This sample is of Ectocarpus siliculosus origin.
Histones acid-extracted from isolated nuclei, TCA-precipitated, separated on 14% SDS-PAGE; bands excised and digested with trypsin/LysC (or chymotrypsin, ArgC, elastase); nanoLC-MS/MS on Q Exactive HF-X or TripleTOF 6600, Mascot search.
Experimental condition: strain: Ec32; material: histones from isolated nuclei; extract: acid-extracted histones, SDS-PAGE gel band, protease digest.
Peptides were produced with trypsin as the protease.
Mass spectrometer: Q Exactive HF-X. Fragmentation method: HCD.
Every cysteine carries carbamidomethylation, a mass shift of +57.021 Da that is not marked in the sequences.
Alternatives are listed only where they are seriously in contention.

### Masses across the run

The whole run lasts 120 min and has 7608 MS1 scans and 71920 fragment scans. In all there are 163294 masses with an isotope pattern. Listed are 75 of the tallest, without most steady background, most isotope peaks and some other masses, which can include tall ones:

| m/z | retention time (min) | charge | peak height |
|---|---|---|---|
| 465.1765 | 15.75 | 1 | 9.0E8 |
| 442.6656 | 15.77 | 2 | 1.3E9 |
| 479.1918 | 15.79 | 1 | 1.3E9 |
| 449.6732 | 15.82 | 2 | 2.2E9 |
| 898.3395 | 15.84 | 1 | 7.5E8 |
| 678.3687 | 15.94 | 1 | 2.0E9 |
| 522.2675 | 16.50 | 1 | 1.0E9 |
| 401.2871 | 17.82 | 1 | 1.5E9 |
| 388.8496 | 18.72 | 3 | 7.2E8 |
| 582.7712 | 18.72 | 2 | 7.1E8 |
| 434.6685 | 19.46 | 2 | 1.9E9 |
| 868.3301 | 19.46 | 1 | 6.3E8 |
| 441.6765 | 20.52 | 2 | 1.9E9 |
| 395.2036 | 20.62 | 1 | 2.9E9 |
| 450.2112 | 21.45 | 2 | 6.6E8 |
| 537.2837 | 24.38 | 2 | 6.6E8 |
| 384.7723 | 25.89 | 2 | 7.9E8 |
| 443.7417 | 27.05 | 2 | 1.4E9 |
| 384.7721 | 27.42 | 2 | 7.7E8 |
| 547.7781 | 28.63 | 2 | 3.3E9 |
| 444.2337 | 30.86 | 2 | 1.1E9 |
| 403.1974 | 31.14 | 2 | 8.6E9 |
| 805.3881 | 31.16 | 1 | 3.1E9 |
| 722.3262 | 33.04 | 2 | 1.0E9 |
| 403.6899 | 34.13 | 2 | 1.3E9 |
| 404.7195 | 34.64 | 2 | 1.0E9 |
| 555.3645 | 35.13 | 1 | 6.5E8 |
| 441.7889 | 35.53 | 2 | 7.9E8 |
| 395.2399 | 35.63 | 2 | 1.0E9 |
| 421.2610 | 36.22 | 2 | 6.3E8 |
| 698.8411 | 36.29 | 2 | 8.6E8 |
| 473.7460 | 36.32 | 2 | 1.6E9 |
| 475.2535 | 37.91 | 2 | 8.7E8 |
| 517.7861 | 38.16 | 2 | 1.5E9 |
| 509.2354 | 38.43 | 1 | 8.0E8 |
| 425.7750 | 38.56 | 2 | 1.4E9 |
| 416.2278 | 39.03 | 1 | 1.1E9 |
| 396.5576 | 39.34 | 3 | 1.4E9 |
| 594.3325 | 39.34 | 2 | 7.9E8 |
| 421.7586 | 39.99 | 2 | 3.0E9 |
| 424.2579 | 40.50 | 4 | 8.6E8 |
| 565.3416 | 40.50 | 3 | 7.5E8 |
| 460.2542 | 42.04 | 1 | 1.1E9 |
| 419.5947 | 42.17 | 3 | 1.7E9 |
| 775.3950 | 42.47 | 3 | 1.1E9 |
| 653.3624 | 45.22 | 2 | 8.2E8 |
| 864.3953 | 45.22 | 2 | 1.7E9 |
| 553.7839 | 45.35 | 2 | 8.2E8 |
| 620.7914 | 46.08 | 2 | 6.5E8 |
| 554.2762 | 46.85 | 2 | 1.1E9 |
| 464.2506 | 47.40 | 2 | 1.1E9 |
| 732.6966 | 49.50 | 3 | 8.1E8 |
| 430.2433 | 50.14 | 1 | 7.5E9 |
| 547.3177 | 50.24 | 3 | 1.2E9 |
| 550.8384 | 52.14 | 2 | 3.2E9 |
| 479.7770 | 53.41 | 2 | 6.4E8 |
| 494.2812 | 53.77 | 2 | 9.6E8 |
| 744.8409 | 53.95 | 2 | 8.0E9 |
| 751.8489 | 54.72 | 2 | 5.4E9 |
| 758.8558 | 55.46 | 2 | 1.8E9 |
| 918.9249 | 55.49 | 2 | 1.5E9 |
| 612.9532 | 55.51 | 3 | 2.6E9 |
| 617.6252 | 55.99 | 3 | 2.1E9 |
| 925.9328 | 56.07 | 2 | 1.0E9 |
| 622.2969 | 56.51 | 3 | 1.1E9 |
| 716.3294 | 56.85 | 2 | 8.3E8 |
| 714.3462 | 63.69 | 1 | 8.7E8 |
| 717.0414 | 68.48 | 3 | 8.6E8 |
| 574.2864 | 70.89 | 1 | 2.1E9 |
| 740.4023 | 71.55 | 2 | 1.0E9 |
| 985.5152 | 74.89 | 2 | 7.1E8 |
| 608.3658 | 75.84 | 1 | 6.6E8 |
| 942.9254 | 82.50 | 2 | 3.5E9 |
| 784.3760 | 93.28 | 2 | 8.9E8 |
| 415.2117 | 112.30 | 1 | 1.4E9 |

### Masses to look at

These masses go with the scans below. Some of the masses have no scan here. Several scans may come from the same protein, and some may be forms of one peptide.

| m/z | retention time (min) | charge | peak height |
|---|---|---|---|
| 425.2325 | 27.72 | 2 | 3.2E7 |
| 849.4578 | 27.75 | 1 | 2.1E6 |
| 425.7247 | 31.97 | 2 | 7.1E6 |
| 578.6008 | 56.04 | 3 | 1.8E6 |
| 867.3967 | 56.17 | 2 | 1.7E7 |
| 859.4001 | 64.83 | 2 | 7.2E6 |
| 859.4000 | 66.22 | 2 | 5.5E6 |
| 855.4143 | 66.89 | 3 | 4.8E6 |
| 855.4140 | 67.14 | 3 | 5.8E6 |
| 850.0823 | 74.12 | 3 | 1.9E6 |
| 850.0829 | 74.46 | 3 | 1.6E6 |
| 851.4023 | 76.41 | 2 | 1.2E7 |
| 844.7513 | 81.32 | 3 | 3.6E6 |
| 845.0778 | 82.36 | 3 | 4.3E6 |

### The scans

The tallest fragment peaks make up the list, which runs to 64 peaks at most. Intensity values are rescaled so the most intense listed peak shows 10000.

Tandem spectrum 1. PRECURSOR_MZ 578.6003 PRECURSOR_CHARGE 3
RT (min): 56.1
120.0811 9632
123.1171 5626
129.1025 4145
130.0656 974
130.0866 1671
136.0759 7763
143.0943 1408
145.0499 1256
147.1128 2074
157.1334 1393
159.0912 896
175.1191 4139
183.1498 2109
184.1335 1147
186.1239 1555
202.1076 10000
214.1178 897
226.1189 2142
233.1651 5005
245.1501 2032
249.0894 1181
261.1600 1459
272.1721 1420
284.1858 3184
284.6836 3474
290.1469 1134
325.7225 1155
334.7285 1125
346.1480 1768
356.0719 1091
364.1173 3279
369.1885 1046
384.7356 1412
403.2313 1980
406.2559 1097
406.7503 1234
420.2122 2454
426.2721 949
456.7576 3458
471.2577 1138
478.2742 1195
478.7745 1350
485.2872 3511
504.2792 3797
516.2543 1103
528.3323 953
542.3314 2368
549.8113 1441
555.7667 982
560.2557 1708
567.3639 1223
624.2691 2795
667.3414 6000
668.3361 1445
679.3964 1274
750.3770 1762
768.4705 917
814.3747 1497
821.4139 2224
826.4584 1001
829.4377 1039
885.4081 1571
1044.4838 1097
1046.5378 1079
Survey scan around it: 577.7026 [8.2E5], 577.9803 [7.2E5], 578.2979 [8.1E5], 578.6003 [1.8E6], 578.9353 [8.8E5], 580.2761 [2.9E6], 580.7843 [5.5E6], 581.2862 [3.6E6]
Match: FITM[+15.9949]DPQAM[+15.9949]YTIDR
Confidence: almost certain
Annotated peaks: 120.0811 = immonium F; 136.0759 = immonium Y; 175.1191 = y1; 233.1651 = a2; 261.1600 = b2; 290.1469 = y2; 364.1173 = int(TM[+15.9949]D); 403.2313 = y3; 504.2792 = y4; 555.7667 = y9 2+; 624.2691 = b5; 667.3414 = y5; 750.3770 = y6-CH4SO; 814.3747 = y6; 821.4139 = y7-CH4SO; 885.4081 = y7

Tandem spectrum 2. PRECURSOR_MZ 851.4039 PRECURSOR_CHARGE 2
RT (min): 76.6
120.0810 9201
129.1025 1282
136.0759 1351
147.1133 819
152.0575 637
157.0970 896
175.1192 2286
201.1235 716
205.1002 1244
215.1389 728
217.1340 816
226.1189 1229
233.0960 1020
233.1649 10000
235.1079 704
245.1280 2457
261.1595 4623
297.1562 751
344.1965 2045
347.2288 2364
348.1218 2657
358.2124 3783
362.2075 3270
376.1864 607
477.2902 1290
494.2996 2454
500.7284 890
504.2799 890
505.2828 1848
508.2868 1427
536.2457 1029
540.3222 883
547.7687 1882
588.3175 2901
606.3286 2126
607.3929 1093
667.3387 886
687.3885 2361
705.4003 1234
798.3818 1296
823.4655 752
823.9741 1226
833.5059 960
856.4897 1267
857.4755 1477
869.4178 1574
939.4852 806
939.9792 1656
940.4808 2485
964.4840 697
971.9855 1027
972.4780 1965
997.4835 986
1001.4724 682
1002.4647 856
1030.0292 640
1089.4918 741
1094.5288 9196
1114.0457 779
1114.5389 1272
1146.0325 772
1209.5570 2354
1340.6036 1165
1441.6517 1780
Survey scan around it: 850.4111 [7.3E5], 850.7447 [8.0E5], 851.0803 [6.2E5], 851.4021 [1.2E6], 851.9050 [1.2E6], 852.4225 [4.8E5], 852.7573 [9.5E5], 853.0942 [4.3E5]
Compared with scan 1, the neutral mass is about 31.99 Da lighter. Recurring here: scan 1's b2, y1, y4 and y5.
Match: FITMDPQAMYTIDR
Confidence: almost certain
Annotated peaks: 120.0810 = immonium F; 136.0759 = immonium Y; 175.1192 = y1; 205.1002 = int(TM-CO); 215.1389 = int(IT); 226.1189 = int(PQ); 233.0960 = int(TM); 233.1649 = a2; 261.1595 = b2; 297.1562 = int(PQA); 344.1965 = b3-H2O; 348.1218 = int(TMD); 362.2075 = b3; 504.2799 = y4; 547.7687 = y9 2+; 667.3387 = y5; 798.3818 = y6; 869.4178 = y7; 997.4835 = y8; 1094.5288 = y9; 1209.5570 = y10; 1340.6036 = y11; 1441.6517 = y12

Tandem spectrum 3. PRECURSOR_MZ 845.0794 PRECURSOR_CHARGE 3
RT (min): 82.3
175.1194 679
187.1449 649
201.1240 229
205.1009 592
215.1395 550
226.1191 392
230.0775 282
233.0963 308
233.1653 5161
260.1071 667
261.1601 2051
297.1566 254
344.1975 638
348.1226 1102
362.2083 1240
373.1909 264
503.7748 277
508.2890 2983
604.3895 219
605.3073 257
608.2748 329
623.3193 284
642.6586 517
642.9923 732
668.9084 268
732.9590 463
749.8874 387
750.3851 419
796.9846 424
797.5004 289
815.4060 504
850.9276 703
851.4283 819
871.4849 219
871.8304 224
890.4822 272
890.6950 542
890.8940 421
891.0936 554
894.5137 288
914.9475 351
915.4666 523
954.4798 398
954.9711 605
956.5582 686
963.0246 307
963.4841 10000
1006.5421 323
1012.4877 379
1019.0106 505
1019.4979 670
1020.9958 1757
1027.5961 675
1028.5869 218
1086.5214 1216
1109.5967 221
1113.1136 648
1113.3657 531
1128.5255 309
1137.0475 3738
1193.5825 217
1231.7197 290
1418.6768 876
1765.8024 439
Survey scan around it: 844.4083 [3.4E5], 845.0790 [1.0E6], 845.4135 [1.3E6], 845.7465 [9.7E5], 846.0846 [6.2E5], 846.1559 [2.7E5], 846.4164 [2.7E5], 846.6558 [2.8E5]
Compared with scan 2, the neutral mass is about 831.42 Da heavier. Shared peaks include scan 2's b2, b3 and y1. Moved by the same mass, divided by the ion's charge: scan 2's y9 2+ to 963.4841 (y16 2+ here).
Match: FITMDPQAMYTIDRINN[+0.9840]GLYR
Confidence: almost certain
Annotated peaks: 175.1194 = y1; 187.1449 = int(IT-CO); 205.1009 = int(TM-CO); 215.1395 = int(IT); 226.1191 = int(PQ); 230.0775 = int(NN[+0.9840]); 233.0963 = int(TM); 233.1653 = a2; 261.1601 = b2; 297.1566 = int(PQA); 344.1975 = b3-H2O; 348.1226 = int(TMD); 362.2083 = b3; 503.7748 = y8 2+; 508.2890 = y4; 608.2748 = b5; 623.3193 = y5; 749.8874 = y12 2+; 750.3851 = y12 2+ 13C; 815.4060 = y13 2+; 850.9276 = y14 2+; 851.4283 = y14 2+ 13C; 914.9475 = y15 2+; 954.4798 = y16-H2O 2+; 954.9711 = y16-NH3 2+; 963.4841 = y16 2+; 1006.5421 = y8; 1012.4877 = y17-NH3 2+; 1020.9958 = y17 2+; 1086.5214 = y18 2+; 1128.5255 = y19-NH3 2+; 1137.0475 = y19 2+; 1193.5825 = y20 2+

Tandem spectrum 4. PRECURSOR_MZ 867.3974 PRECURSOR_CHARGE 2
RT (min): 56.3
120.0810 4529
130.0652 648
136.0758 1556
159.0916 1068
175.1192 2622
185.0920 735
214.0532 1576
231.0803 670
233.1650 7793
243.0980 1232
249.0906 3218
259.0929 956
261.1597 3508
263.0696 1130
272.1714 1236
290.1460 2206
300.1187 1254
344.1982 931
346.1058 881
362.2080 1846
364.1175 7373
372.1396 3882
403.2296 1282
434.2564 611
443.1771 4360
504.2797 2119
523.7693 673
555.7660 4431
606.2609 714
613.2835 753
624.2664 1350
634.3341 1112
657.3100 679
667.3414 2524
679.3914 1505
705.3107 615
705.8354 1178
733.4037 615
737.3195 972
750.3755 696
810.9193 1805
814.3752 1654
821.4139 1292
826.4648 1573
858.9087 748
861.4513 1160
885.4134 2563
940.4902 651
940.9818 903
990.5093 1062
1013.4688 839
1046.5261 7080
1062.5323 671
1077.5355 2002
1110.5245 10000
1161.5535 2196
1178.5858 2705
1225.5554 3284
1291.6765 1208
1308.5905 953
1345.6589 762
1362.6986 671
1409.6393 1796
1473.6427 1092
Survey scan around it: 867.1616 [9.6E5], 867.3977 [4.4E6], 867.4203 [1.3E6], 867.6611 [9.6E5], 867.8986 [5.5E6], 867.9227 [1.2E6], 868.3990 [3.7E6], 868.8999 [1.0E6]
The same neutral mass as scan 1, in a different charge state and at about the same time. The peaks in common include scan 1's y1, y2, y3, y4, y5, y6, y7 and y9 2+.
Match: FITM[+15.9949]DPQAM[+15.9949]YTIDR
Confidence: almost certain
Annotated peaks: 120.0810 = immonium F; 136.0758 = immonium Y; 175.1192 = y1; 231.0803 = int(TM[+15.9949]-H2O); 233.1650 = a2; 249.0906 = int(TM[+15.9949]); 261.1597 = b2; 263.0696 = int(M[+15.9949]D); 290.1460 = y2; 344.1982 = b3-H2O; 346.1058 = int(TM[+15.9949]D-H2O); 362.2080 = b3; 364.1175 = int(TM[+15.9949]D); 403.2296 = y3; 504.2797 = y4; 523.7693 = y9-CH4SO 2+; 555.7660 = y9 2+; 606.2609 = b5-H2O; 613.2835 = y10 2+; 624.2664 = b5; 667.3414 = y5; 737.3195 = y12 2+; 750.3755 = y6-CH4SO; 814.3752 = y6; 821.4139 = y7-CH4SO; 885.4134 = y7; 1013.4688 = y8; 1046.5261 = y9-CH4SO; 1110.5245 = y9; 1161.5535 = y10-CH4SO; 1225.5554 = y10; 1308.5905 = y11-CH4SO; 1409.6393 = y12-CH4SO; 1473.6427 = y12

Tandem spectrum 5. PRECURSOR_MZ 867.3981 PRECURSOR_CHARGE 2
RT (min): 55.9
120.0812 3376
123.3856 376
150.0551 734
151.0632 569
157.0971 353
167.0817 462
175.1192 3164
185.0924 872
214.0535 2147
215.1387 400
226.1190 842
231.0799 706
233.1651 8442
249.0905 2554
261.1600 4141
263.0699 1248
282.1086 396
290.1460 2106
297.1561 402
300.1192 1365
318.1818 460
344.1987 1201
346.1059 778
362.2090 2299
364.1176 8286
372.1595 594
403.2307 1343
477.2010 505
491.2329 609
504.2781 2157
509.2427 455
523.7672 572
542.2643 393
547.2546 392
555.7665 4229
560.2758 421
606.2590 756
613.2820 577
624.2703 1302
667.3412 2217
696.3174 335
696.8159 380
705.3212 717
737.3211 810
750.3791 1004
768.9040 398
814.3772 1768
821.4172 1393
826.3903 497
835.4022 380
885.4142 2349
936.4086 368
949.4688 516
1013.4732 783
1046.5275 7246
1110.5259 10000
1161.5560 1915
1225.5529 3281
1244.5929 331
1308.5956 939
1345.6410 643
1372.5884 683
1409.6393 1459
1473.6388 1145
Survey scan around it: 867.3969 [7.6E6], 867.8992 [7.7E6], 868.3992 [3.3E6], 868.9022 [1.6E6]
Same precursor as scan 4 and at about the same time. The peaks in common include that scan's y7, y8, y9, y9 2+, y10, y10 2+, y12 and y12 2+.
Match: FITM[+15.9949]DPQAM[+15.9949]YTIDR
Confidence: almost certain
Annotated peaks: 120.0812 = immonium F; 175.1192 = y1; 215.1387 = int(IT); 226.1190 = int(PQ); 231.0799 = int(TM[+15.9949]-H2O); 233.1651 = a2; 249.0905 = int(TM[+15.9949]); 261.1600 = b2; 263.0699 = int(M[+15.9949]D); 290.1460 = y2; 297.1561 = int(PQA); 344.1987 = b3-H2O; 346.1059 = int(TM[+15.9949]D-H2O); 362.2090 = b3; 364.1176 = int(TM[+15.9949]D); 403.2307 = y3; 477.2010 = int(ITM[+15.9949]D); 491.2329 = b4-H2O; 504.2781 = y4; 509.2427 = b4; 523.7672 = y9-CH4SO 2+; 547.2546 = y9-NH3 2+; 555.7665 = y9 2+; 560.2758 = b5-CH4SO; 606.2590 = b5-H2O; 613.2820 = y10 2+; 624.2703 = b5; 667.3412 = y5; 705.3212 = y12-CH4SO 2+; 737.3211 = y12 2+; 750.3791 = y6-CH4SO; 814.3772 = y6; 821.4172 = y7-CH4SO; 835.4022 = precursor-CH4SO 2+; 885.4142 = y7; 949.4688 = y8-CH4SO; 1013.4732 = y8; 1046.5275 = y9-CH4SO; 1110.5259 = y9; 1161.5560 = y10-CH4SO; 1225.5529 = y10; 1308.5956 = y11-CH4SO; 1372.5884 = y11; 1409.6393 = y12-CH4SO; 1473.6388 = y12

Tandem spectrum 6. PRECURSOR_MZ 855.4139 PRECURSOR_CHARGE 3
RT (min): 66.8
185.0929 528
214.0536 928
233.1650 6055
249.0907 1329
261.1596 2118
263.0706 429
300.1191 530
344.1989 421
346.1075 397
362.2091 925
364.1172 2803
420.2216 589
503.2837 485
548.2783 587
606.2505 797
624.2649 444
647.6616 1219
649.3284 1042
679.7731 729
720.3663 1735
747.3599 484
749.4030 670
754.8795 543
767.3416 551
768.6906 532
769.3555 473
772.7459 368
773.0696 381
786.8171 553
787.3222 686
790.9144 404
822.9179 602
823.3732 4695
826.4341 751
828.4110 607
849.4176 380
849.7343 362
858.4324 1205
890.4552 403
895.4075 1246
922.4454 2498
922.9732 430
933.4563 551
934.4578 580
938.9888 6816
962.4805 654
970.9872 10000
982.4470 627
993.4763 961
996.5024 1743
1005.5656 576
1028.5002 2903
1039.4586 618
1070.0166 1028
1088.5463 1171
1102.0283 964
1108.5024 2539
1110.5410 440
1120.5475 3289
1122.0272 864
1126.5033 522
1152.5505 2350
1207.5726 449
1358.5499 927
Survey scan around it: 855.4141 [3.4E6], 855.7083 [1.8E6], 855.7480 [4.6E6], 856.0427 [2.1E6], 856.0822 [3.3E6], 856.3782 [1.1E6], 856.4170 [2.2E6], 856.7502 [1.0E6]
Compared with scan 5, this peptide measures about 830.44 Da heavier. Recurring here: scan 5's b2, b3 and b5. Shifted by that mass, divided by the ion's charge: scan 5's y1 to 1005.5656 (y8 here), y9 2+ to 970.9872 (y16 2+ here), y10 2+ to 1028.5002 (y17 2+ here), y12 2+ to 1152.5505 (y19 2+ here).
Match: FITM[+15.9949]DPQAM[+15.9949]YTIDRINNGLYR
Confidence: highly likely
Annotated peaks: 233.1650 = a2; 249.0907 = int(TM[+15.9949]); 261.1596 = b2; 263.0706 = int(M[+15.9949]D); 344.1989 = b3-H2O; 346.1075 = int(TM[+15.9949]D-H2O); 362.2091 = b3; 364.1172 = int(TM[+15.9949]D); 503.2837 = y8 2+; 606.2505 = b5-H2O; 624.2649 = b5; 749.4030 = y12 2+; 790.9144 = y13-CH4SO 2+; 822.9179 = y13 2+; 826.4341 = y14-CH4SO 2+; 849.4176 = precursor-H2O 3+; 849.7343 = precursor-NH3 3+; 858.4324 = y14 2+; 922.4454 = y15 2+; 938.9888 = y16-CH4SO 2+; 962.4805 = y16-NH3 2+; 970.9872 = y16 2+; 996.5024 = y17-CH4SO 2+; 1005.5656 = y8; 1028.5002 = y17 2+; 1070.0166 = y18-CH4SO 2+; 1102.0283 = y18 2+; 1120.5475 = y19-CH4SO 2+; 1152.5505 = y19 2+

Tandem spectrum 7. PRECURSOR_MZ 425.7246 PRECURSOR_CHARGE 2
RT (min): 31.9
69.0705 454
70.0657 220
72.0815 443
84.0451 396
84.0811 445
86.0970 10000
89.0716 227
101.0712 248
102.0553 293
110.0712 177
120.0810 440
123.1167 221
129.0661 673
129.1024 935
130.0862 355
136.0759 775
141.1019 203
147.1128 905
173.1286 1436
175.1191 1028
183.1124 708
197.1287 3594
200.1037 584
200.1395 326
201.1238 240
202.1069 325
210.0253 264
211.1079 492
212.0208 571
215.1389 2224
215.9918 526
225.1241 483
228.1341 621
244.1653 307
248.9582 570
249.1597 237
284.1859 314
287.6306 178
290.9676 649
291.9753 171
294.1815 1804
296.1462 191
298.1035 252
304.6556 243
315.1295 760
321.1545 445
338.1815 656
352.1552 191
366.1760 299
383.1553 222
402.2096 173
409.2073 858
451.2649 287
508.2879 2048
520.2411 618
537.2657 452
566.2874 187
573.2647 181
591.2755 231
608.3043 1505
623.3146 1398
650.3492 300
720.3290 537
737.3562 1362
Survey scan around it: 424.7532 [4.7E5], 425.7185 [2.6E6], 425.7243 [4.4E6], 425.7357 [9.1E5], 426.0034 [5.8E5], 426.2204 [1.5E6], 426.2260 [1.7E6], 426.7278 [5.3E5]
Compared with scan 3, this peptide measures about 1682.78 Da lighter. Shared peaks include scan 3's y1, y4 and y5.
Match: INN[+0.9840]GLYR
Confidence: almost certain
Annotated peaks: 86.0970 = immonium L/I; 136.0759 = immonium Y; 175.1191 = y1; 200.1395 = a2; 211.1079 = b2-NH3; 228.1341 = b2; 321.1545 = y2-NH3; 338.1815 = y2; 383.1553 = b4-NH3; 451.2649 = y3; 508.2879 = y4; 623.3146 = y5; 720.3290 = y6-NH3; 737.3562 = y6

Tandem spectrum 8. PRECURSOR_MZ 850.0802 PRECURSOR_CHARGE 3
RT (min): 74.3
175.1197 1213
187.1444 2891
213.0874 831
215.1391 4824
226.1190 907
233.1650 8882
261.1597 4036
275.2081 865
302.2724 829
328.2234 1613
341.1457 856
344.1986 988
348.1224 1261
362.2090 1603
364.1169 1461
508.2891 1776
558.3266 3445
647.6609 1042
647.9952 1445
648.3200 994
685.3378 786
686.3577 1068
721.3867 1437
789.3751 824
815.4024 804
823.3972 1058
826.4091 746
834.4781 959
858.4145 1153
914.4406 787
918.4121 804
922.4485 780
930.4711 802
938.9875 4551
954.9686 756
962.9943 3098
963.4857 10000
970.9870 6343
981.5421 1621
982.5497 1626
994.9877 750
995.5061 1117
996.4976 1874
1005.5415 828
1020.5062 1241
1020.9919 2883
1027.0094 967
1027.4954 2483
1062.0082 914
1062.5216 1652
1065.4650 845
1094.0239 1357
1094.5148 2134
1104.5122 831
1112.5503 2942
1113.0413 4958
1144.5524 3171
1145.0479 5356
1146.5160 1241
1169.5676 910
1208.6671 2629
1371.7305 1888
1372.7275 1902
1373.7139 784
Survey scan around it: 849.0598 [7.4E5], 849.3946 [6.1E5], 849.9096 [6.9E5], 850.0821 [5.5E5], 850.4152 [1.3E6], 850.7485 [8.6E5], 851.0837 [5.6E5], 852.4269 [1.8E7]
Compared with scan 6, the neutral mass is about 16.00 Da lighter. Shared peaks include scan 6's b2, b3, y15 2+ and y16 2+. Shifted by that mass, divided by the ion's charge: scan 6's y18 2+ to 1094.0239, y19 2+ to 1144.5524.
Match: FITMDPQAM[+15.9949]YTIDRINNGLYR
Confidence: about even
Close rivals: FITM[+15.9949]DPQAMYTIDRINNGLYR (less likely)
Same sequence; the site is what is uncertain.
Annotated peaks for the first candidate: 175.1197 = y1; 233.1650 = a2; 261.1597 = b2; 341.1457 = int(DPQ); 344.1986 = b3-H2O; 348.1224 = int(TMD); 362.2090 = b3; 508.2891 = y4; 922.4485 = y15 2+; 938.9875 = y16-CH4SO 2+; 954.9686 = b16-H2O 2+; 970.9870 = y16 2+; 1020.9919 = b17 2+; 1094.0239 = y18 2+; 1112.5503 = y19-CH4SO 2+; 1144.5524 = y19 2+; 1145.0479 = y19 2+ 13C

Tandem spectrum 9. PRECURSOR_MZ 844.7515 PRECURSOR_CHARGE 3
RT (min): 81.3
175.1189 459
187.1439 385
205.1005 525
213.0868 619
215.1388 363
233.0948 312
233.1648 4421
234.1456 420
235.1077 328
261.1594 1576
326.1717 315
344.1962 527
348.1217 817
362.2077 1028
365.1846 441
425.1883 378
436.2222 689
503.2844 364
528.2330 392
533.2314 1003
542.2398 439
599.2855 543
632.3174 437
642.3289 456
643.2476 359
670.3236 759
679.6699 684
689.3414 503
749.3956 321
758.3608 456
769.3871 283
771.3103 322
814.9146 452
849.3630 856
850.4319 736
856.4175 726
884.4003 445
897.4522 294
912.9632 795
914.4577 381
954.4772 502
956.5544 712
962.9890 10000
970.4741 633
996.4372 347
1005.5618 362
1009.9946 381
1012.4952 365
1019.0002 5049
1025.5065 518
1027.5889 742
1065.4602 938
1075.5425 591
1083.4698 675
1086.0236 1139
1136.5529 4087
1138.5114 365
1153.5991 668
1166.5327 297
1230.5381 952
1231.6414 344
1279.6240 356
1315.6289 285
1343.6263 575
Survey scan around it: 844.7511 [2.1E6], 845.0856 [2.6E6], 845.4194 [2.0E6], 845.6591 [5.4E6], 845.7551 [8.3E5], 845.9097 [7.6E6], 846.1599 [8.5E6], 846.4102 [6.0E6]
Against scan 3, the neutral mass is about 0.98 Da lighter. Recurring here: that scan's b2, b3 and y1. Shifted by that mass, divided by the ion's charge: that scan's y8 to 1005.5618, y8 2+ to 503.2844, y12 2+ to 749.3956, y13 2+ to 814.9146, y14 2+ to 850.4319.
Match: FITMDPQAMYTIDRINNGLYR
Confidence: highly likely
Annotated peaks: 175.1189 = y1; 187.1439 = int(IT-CO); 205.1005 = int(TM-CO); 213.0868 = int(DP); 215.1388 = int(IT); 233.0948 = int(TM); 233.1648 = a2; 261.1594 = b2; 344.1962 = b3-H2O; 348.1217 = int(TMD); 362.2077 = b3; 503.2844 = y8 2+; 749.3956 = y12 2+; 814.9146 = y13 2+; 850.4319 = y14 2+; 914.4577 = y15 2+; 954.4772 = y16-NH3 2+; 962.9890 = y16 2+; 1005.5618 = y8; 1086.0236 = y18 2+; 1136.5529 = y19 2+

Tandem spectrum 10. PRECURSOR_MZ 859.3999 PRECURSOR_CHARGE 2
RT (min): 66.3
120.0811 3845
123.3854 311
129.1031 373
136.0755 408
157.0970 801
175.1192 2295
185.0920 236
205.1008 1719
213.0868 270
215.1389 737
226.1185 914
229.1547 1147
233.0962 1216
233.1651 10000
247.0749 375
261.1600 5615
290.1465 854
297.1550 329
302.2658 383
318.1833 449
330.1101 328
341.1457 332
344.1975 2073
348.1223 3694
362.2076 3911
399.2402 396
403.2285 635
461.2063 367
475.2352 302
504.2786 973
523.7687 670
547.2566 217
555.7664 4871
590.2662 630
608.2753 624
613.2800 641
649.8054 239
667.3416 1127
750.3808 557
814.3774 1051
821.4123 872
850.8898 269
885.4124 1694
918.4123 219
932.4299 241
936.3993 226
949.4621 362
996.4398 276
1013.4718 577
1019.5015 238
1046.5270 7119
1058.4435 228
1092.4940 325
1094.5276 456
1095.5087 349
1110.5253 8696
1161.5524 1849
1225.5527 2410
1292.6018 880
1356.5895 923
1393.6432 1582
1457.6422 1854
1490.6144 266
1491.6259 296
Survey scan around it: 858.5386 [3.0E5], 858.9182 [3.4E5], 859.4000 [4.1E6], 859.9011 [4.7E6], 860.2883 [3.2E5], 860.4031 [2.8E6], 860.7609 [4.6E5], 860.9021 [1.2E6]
Against scan 1, the neutral mass is about 15.99 Da lighter. The peaks in common include that scan's y1, y2, y3, y4, y5, y6, y7 and y9 2+. Moved by the same mass: scan 1's b5 to 608.2753.
Match: FITMDPQAM[+15.9949]YTIDR
Confidence: almost certain
Annotated peaks: 120.0811 = immonium F; 136.0755 = immonium Y; 175.1192 = y1; 185.0920 = int(DP-CO); 205.1008 = int(TM-CO); 213.0868 = int(DP); 215.1389 = int(IT); 226.1185 = int(PQ); 233.0962 = int(TM); 233.1651 = a2; 247.0749 = int(MD); 261.1600 = b2; 290.1465 = y2; 297.1550 = int(PQA); 330.1101 = int(TMD-H2O); 341.1457 = int(DPQ); 344.1975 = b3-H2O; 348.1223 = int(TMD); 362.2076 = b3; 403.2285 = y3; 461.2063 = int(ITMD); 475.2352 = b4-H2O; 504.2786 = y4; 523.7687 = y9-CH4SO 2+; 547.2566 = y9-NH3 2+; 555.7664 = y9 2+; 590.2662 = b5-H2O; 608.2753 = b5; 613.2800 = y10 2+; 667.3416 = y5; 750.3808 = y6-CH4SO; 814.3774 = y6; 821.4123 = y7-CH4SO; 850.8898 = precursor-NH3 2+; 885.4124 = y7; 996.4398 = y8-NH3; 1013.4718 = y8; 1046.5270 = y9-CH4SO; 1110.5253 = y9; 1161.5524 = y10-CH4SO; 1225.5527 = y10; 1292.6018 = y11-CH4SO; 1356.5895 = y11; 1393.6432 = y12-CH4SO; 1457.6422 = y12

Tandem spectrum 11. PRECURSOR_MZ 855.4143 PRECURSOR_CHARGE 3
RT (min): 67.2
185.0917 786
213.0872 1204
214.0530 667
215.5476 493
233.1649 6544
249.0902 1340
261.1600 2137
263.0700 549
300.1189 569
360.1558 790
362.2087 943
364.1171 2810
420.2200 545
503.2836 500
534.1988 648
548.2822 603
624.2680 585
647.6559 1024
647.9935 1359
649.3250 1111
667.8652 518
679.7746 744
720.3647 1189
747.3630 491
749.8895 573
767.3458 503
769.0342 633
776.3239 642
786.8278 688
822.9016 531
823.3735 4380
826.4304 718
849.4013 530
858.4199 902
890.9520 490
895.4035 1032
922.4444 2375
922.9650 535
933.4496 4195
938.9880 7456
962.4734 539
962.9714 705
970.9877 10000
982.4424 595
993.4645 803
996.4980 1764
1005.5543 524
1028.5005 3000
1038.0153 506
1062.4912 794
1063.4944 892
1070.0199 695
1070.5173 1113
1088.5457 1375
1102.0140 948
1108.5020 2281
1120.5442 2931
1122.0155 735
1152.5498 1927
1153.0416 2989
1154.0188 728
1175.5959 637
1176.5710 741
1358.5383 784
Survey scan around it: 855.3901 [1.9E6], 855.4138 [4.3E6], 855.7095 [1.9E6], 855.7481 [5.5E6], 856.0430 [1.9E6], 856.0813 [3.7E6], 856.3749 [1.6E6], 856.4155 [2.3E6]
The same precursor as scan 6 and at about the same time. The peaks in common include that scan's y8 2+, y13 2+, y14 2+, y15 2+, y16 2+, y17 2+, y18 2+ and y19 2+.
Match: FITM[+15.9949]DPQAM[+15.9949]YTIDRINNGLYR
Confidence: highly likely
Annotated peaks: 233.1649 = a2; 261.1600 = b2; 362.2087 = b3; 364.1171 = int(TM[+15.9949]D); 503.2836 = y8 2+; 624.2680 = b5; 667.8652 = y11 2+; 822.9016 = y13 2+; 826.4304 = y14-CH4SO 2+; 849.4013 = precursor-H2O 3+; 858.4199 = y14 2+; 922.4444 = y15 2+; 938.9880 = y16-CH4SO 2+; 962.4734 = y16-NH3 2+; 962.9714 = y16-NH3 2+ 13C; 970.9877 = y16 2+; 996.4980 = y17-CH4SO 2+; 1005.5543 = y8; 1028.5005 = y17 2+; 1070.0199 = y18-CH4SO 2+; 1070.5173 = y18-CH4SO 2+ 13C; 1102.0140 = y18 2+; 1120.5442 = y19-CH4SO 2+; 1152.5498 = y19 2+; 1153.0416 = y19 2+ 13C

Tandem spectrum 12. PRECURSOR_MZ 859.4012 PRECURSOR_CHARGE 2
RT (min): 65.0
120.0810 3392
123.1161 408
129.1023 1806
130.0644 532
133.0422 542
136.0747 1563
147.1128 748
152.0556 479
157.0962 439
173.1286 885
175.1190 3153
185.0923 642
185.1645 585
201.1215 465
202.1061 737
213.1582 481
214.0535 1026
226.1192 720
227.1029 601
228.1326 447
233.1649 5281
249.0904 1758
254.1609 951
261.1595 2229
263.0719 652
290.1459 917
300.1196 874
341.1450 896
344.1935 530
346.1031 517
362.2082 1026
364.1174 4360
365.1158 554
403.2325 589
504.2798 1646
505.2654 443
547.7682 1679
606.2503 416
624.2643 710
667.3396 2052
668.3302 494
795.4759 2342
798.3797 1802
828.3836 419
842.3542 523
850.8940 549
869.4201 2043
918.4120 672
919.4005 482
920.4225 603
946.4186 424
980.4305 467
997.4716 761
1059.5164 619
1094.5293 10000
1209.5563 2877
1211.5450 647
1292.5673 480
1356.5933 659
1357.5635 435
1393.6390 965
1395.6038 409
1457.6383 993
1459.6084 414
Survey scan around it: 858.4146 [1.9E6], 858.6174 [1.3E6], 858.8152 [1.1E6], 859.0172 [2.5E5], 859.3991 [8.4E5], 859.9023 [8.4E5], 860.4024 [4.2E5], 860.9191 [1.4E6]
The same precursor as scan 10. A modification may sit on another residue here, which would move the fragments between the two sites. Shared peaks include that scan's b3, y1, y2, y3, y4, y5, y11 and y12.
Match: FITM[+15.9949]DPQAMYTIDR
Confidence: almost certain
Annotated peaks: 120.0810 = immonium F; 136.0747 = immonium Y; 175.1190 = y1; 226.1192 = int(PQ); 233.1649 = a2; 249.0904 = int(TM[+15.9949]); 261.1595 = b2; 263.0719 = int(M[+15.9949]D); 290.1459 = y2; 341.1450 = int(DPQ); 344.1935 = b3-H2O; 362.2082 = b3; 364.1174 = int(TM[+15.9949]D); 403.2325 = y3; 504.2798 = y4; 547.7682 = y9 2+; 624.2643 = b5; 667.3396 = y5; 798.3797 = y6; 850.8940 = precursor-NH3 2+; 869.4201 = y7; 920.4225 = b8; 997.4716 = y8; 1094.5293 = y9; 1209.5563 = y10; 1356.5933 = y11; 1393.6390 = y12-CH4SO; 1457.6383 = y12

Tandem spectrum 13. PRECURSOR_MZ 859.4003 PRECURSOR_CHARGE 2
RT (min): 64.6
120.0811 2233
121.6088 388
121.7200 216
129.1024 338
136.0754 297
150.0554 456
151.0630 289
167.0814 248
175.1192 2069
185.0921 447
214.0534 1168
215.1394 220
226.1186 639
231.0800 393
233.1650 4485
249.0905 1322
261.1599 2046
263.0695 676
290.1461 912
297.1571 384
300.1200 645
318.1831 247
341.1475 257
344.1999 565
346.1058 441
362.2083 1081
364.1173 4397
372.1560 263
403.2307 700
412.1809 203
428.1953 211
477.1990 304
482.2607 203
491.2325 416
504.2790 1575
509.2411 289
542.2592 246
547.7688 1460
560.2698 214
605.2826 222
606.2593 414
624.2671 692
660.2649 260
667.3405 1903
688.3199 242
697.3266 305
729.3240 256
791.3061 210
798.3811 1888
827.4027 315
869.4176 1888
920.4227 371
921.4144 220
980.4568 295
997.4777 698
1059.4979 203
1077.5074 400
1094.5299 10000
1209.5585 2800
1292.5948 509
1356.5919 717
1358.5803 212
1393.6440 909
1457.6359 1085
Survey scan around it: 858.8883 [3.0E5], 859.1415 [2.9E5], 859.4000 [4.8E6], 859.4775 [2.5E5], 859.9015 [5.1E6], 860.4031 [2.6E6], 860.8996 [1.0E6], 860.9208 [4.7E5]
Same precursor as scan 10, but 2 min earlier. A modification may sit on another residue here, which would move the fragments between the two sites. Recurring here: that scan's b3, y1, y2, y3, y4, y5, y11 and y12.
Match: FITM[+15.9949]DPQAMYTIDR
Confidence: almost certain
Annotated peaks: 120.0811 = immonium F; 136.0754 = immonium Y; 175.1192 = y1; 215.1394 = int(IT); 226.1186 = int(PQ); 231.0800 = int(TM[+15.9949]-H2O); 233.1650 = a2; 249.0905 = int(TM[+15.9949]); 261.1599 = b2; 263.0695 = int(M[+15.9949]D); 290.1461 = y2; 297.1571 = int(PQA); 341.1475 = int(DPQ); 344.1999 = b3-H2O; 346.1058 = int(TM[+15.9949]D-H2O); 362.2083 = b3; 364.1173 = int(TM[+15.9949]D); 403.2307 = y3; 412.1809 = int(DPQA); 428.1953 = int(PQAM); 477.1990 = int(ITM[+15.9949]D); 491.2325 = b4-H2O; 504.2790 = y4; 509.2411 = b4; 547.7688 = y9 2+; 560.2698 = b5-CH4SO; 605.2826 = y10 2+; 606.2593 = b5-H2O; 624.2671 = b5; 667.3405 = y5; 697.3266 = y12-CH4SO 2+; 729.3240 = y12 2+; 798.3811 = y6; 827.4027 = precursor-CH4SO 2+; 869.4176 = y7; 920.4227 = b8; 980.4568 = y8-NH3; 997.4777 = y8; 1077.5074 = y9-NH3; 1094.5299 = y9; 1209.5585 = y10; 1292.5948 = y11-CH4SO; 1356.5919 = y11; 1393.6440 = y12-CH4SO; 1457.6359 = y12

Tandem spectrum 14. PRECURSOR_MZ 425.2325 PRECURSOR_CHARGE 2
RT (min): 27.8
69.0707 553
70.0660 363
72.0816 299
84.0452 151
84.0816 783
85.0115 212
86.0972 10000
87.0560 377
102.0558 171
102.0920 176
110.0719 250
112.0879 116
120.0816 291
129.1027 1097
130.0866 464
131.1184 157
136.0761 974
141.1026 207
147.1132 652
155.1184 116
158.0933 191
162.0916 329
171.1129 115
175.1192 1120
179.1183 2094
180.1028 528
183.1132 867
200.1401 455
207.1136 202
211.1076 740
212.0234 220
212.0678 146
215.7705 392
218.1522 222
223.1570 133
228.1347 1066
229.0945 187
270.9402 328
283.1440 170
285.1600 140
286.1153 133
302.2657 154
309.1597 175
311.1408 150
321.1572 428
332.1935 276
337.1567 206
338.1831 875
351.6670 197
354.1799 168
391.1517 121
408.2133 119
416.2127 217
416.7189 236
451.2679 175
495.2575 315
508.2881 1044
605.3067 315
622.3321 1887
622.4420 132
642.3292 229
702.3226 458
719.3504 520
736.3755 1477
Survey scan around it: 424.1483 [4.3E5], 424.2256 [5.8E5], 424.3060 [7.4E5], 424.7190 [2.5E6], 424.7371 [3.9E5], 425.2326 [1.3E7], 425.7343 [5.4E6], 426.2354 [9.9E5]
Against scan 7, this peptide measures about 0.98 Da lighter. The peaks in common include that scan's b2, y1, y2, y3 and y4. Moved by the same mass: that scan's y5 to 622.3321, y6 to 736.3755.
Match: INNGLYR
Confidence: almost certain
Annotated peaks: 86.0972 = immonium L/I; 87.0560 = immonium N; 112.0879 = immonium R-NH3; 136.0761 = immonium Y; 158.0933 = y1-NH3; 171.1129 = int(GL); 175.1192 = y1; 200.1401 = a2; 211.1076 = b2-NH3; 228.1347 = b2; 229.0945 = int(NN); 286.1153 = int(NNG); 321.1572 = y2-NH3; 338.1831 = y2; 416.7189 = precursor-NH3 2+; 451.2679 = y3; 495.2575 = b5-NH3; 508.2881 = y4; 605.3067 = y5-NH3; 622.3321 = y5; 719.3504 = y6-NH3; 736.3755 = y6

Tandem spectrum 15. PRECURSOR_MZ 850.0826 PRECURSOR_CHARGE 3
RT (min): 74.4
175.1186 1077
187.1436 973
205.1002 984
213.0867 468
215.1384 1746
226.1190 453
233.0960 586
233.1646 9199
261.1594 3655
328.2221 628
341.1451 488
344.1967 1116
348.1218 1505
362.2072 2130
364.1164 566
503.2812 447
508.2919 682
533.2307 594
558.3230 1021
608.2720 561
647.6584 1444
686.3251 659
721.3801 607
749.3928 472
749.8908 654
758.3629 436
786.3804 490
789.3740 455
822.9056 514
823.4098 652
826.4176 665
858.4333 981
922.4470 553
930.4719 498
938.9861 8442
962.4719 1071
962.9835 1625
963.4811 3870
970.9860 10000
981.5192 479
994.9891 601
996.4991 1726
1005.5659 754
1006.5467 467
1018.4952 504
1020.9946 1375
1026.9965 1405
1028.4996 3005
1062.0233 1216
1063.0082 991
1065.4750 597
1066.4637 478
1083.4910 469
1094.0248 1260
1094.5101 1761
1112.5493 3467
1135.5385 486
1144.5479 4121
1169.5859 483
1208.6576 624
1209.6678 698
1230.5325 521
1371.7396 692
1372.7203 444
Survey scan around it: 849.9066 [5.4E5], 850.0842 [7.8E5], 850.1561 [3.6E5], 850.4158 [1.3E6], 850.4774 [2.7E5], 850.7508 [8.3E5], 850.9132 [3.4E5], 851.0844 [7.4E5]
Against scan 6, the neutral mass is about 15.99 Da lighter. Shared peaks include that scan's y8, y8 2+, y12 2+, y13 2+, y14 2+, y15 2+, y16 2+ and y17 2+. Shifted by that mass, divided by the ion's charge: that scan's b5 to 608.2720, y18 2+ to 1094.0248, y19 2+ to 1144.5479.
Match: FITMDPQAM[+15.9949]YTIDRINNGLYR
Confidence: almost certain
Annotated peaks: 175.1186 = y1; 187.1436 = int(IT-CO); 205.1002 = int(TM-CO); 213.0867 = int(DP); 215.1384 = int(IT); 226.1190 = int(PQ); 233.0960 = int(TM); 233.1646 = a2; 261.1594 = b2; 341.1451 = int(DPQ); 344.1967 = b3-H2O; 348.1218 = int(TMD); 362.2072 = b3; 503.2812 = y8 2+; 508.2919 = y4; 608.2720 = b5; 749.3928 = y12 2+; 749.8908 = y12 2+ 13C; 822.9056 = y13 2+; 823.4098 = y13 2+ 13C; 858.4333 = y14 2+; 922.4470 = y15 2+; 938.9861 = y16-CH4SO 2+; 962.4719 = y16-NH3 2+; 970.9860 = y16 2+; 996.4991 = y17-CH4SO 2+; 1005.5659 = y8; 1020.9946 = b17 2+; 1028.4996 = y17 2+; 1062.0233 = y18-CH4SO 2+; 1094.0248 = y18 2+; 1112.5493 = y19-CH4SO 2+; 1135.5385 = y19-H2O 2+; 1144.5479 = y19 2+

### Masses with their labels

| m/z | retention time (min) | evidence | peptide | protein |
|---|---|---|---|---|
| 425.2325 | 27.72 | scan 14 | INNGLYR | PSB |
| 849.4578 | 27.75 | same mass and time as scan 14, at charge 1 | INNGLYR | PSB |
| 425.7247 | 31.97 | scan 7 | INN[+0.9840]GLYR | PSB |
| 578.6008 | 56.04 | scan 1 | FITM[+15.9949]DPQAM[+15.9949]YTIDR | PSB |
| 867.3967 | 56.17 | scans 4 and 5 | FITM[+15.9949]DPQAM[+15.9949]YTIDR | PSB |
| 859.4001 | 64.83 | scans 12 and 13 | FITM[+15.9949]DPQAMYTIDR | PSB |
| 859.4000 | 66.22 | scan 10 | FITMDPQAM[+15.9949]YTIDR | PSB |
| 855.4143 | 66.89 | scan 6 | FITM[+15.9949]DPQAM[+15.9949]YTIDRINNGLYR | PSB |
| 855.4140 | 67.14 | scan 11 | FITM[+15.9949]DPQAM[+15.9949]YTIDRINNGLYR | PSB |
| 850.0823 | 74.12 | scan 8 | FITMDPQAM[+15.9949]YTIDRINNGLYR (site uncertain) | PSB |
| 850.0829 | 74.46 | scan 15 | FITMDPQAM[+15.9949]YTIDRINNGLYR | PSB |
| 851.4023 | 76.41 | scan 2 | FITMDPQAMYTIDR | PSB |
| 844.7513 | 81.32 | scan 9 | FITMDPQAMYTIDRINNGLYR | PSB |
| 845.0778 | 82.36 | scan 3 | FITMDPQAMYTIDRINN[+0.9840]GLYR | PSB |

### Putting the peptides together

- Scans 1, 2, 3, 4, 5, 6, 7, 8, 9, 10, 11, 12, 13, 14 and 15: 3 peptides of Photosystem II 12 kDa extrinsic protein (PSB, D7G9E0). These scans cover residues 138-158 of its 158 residues.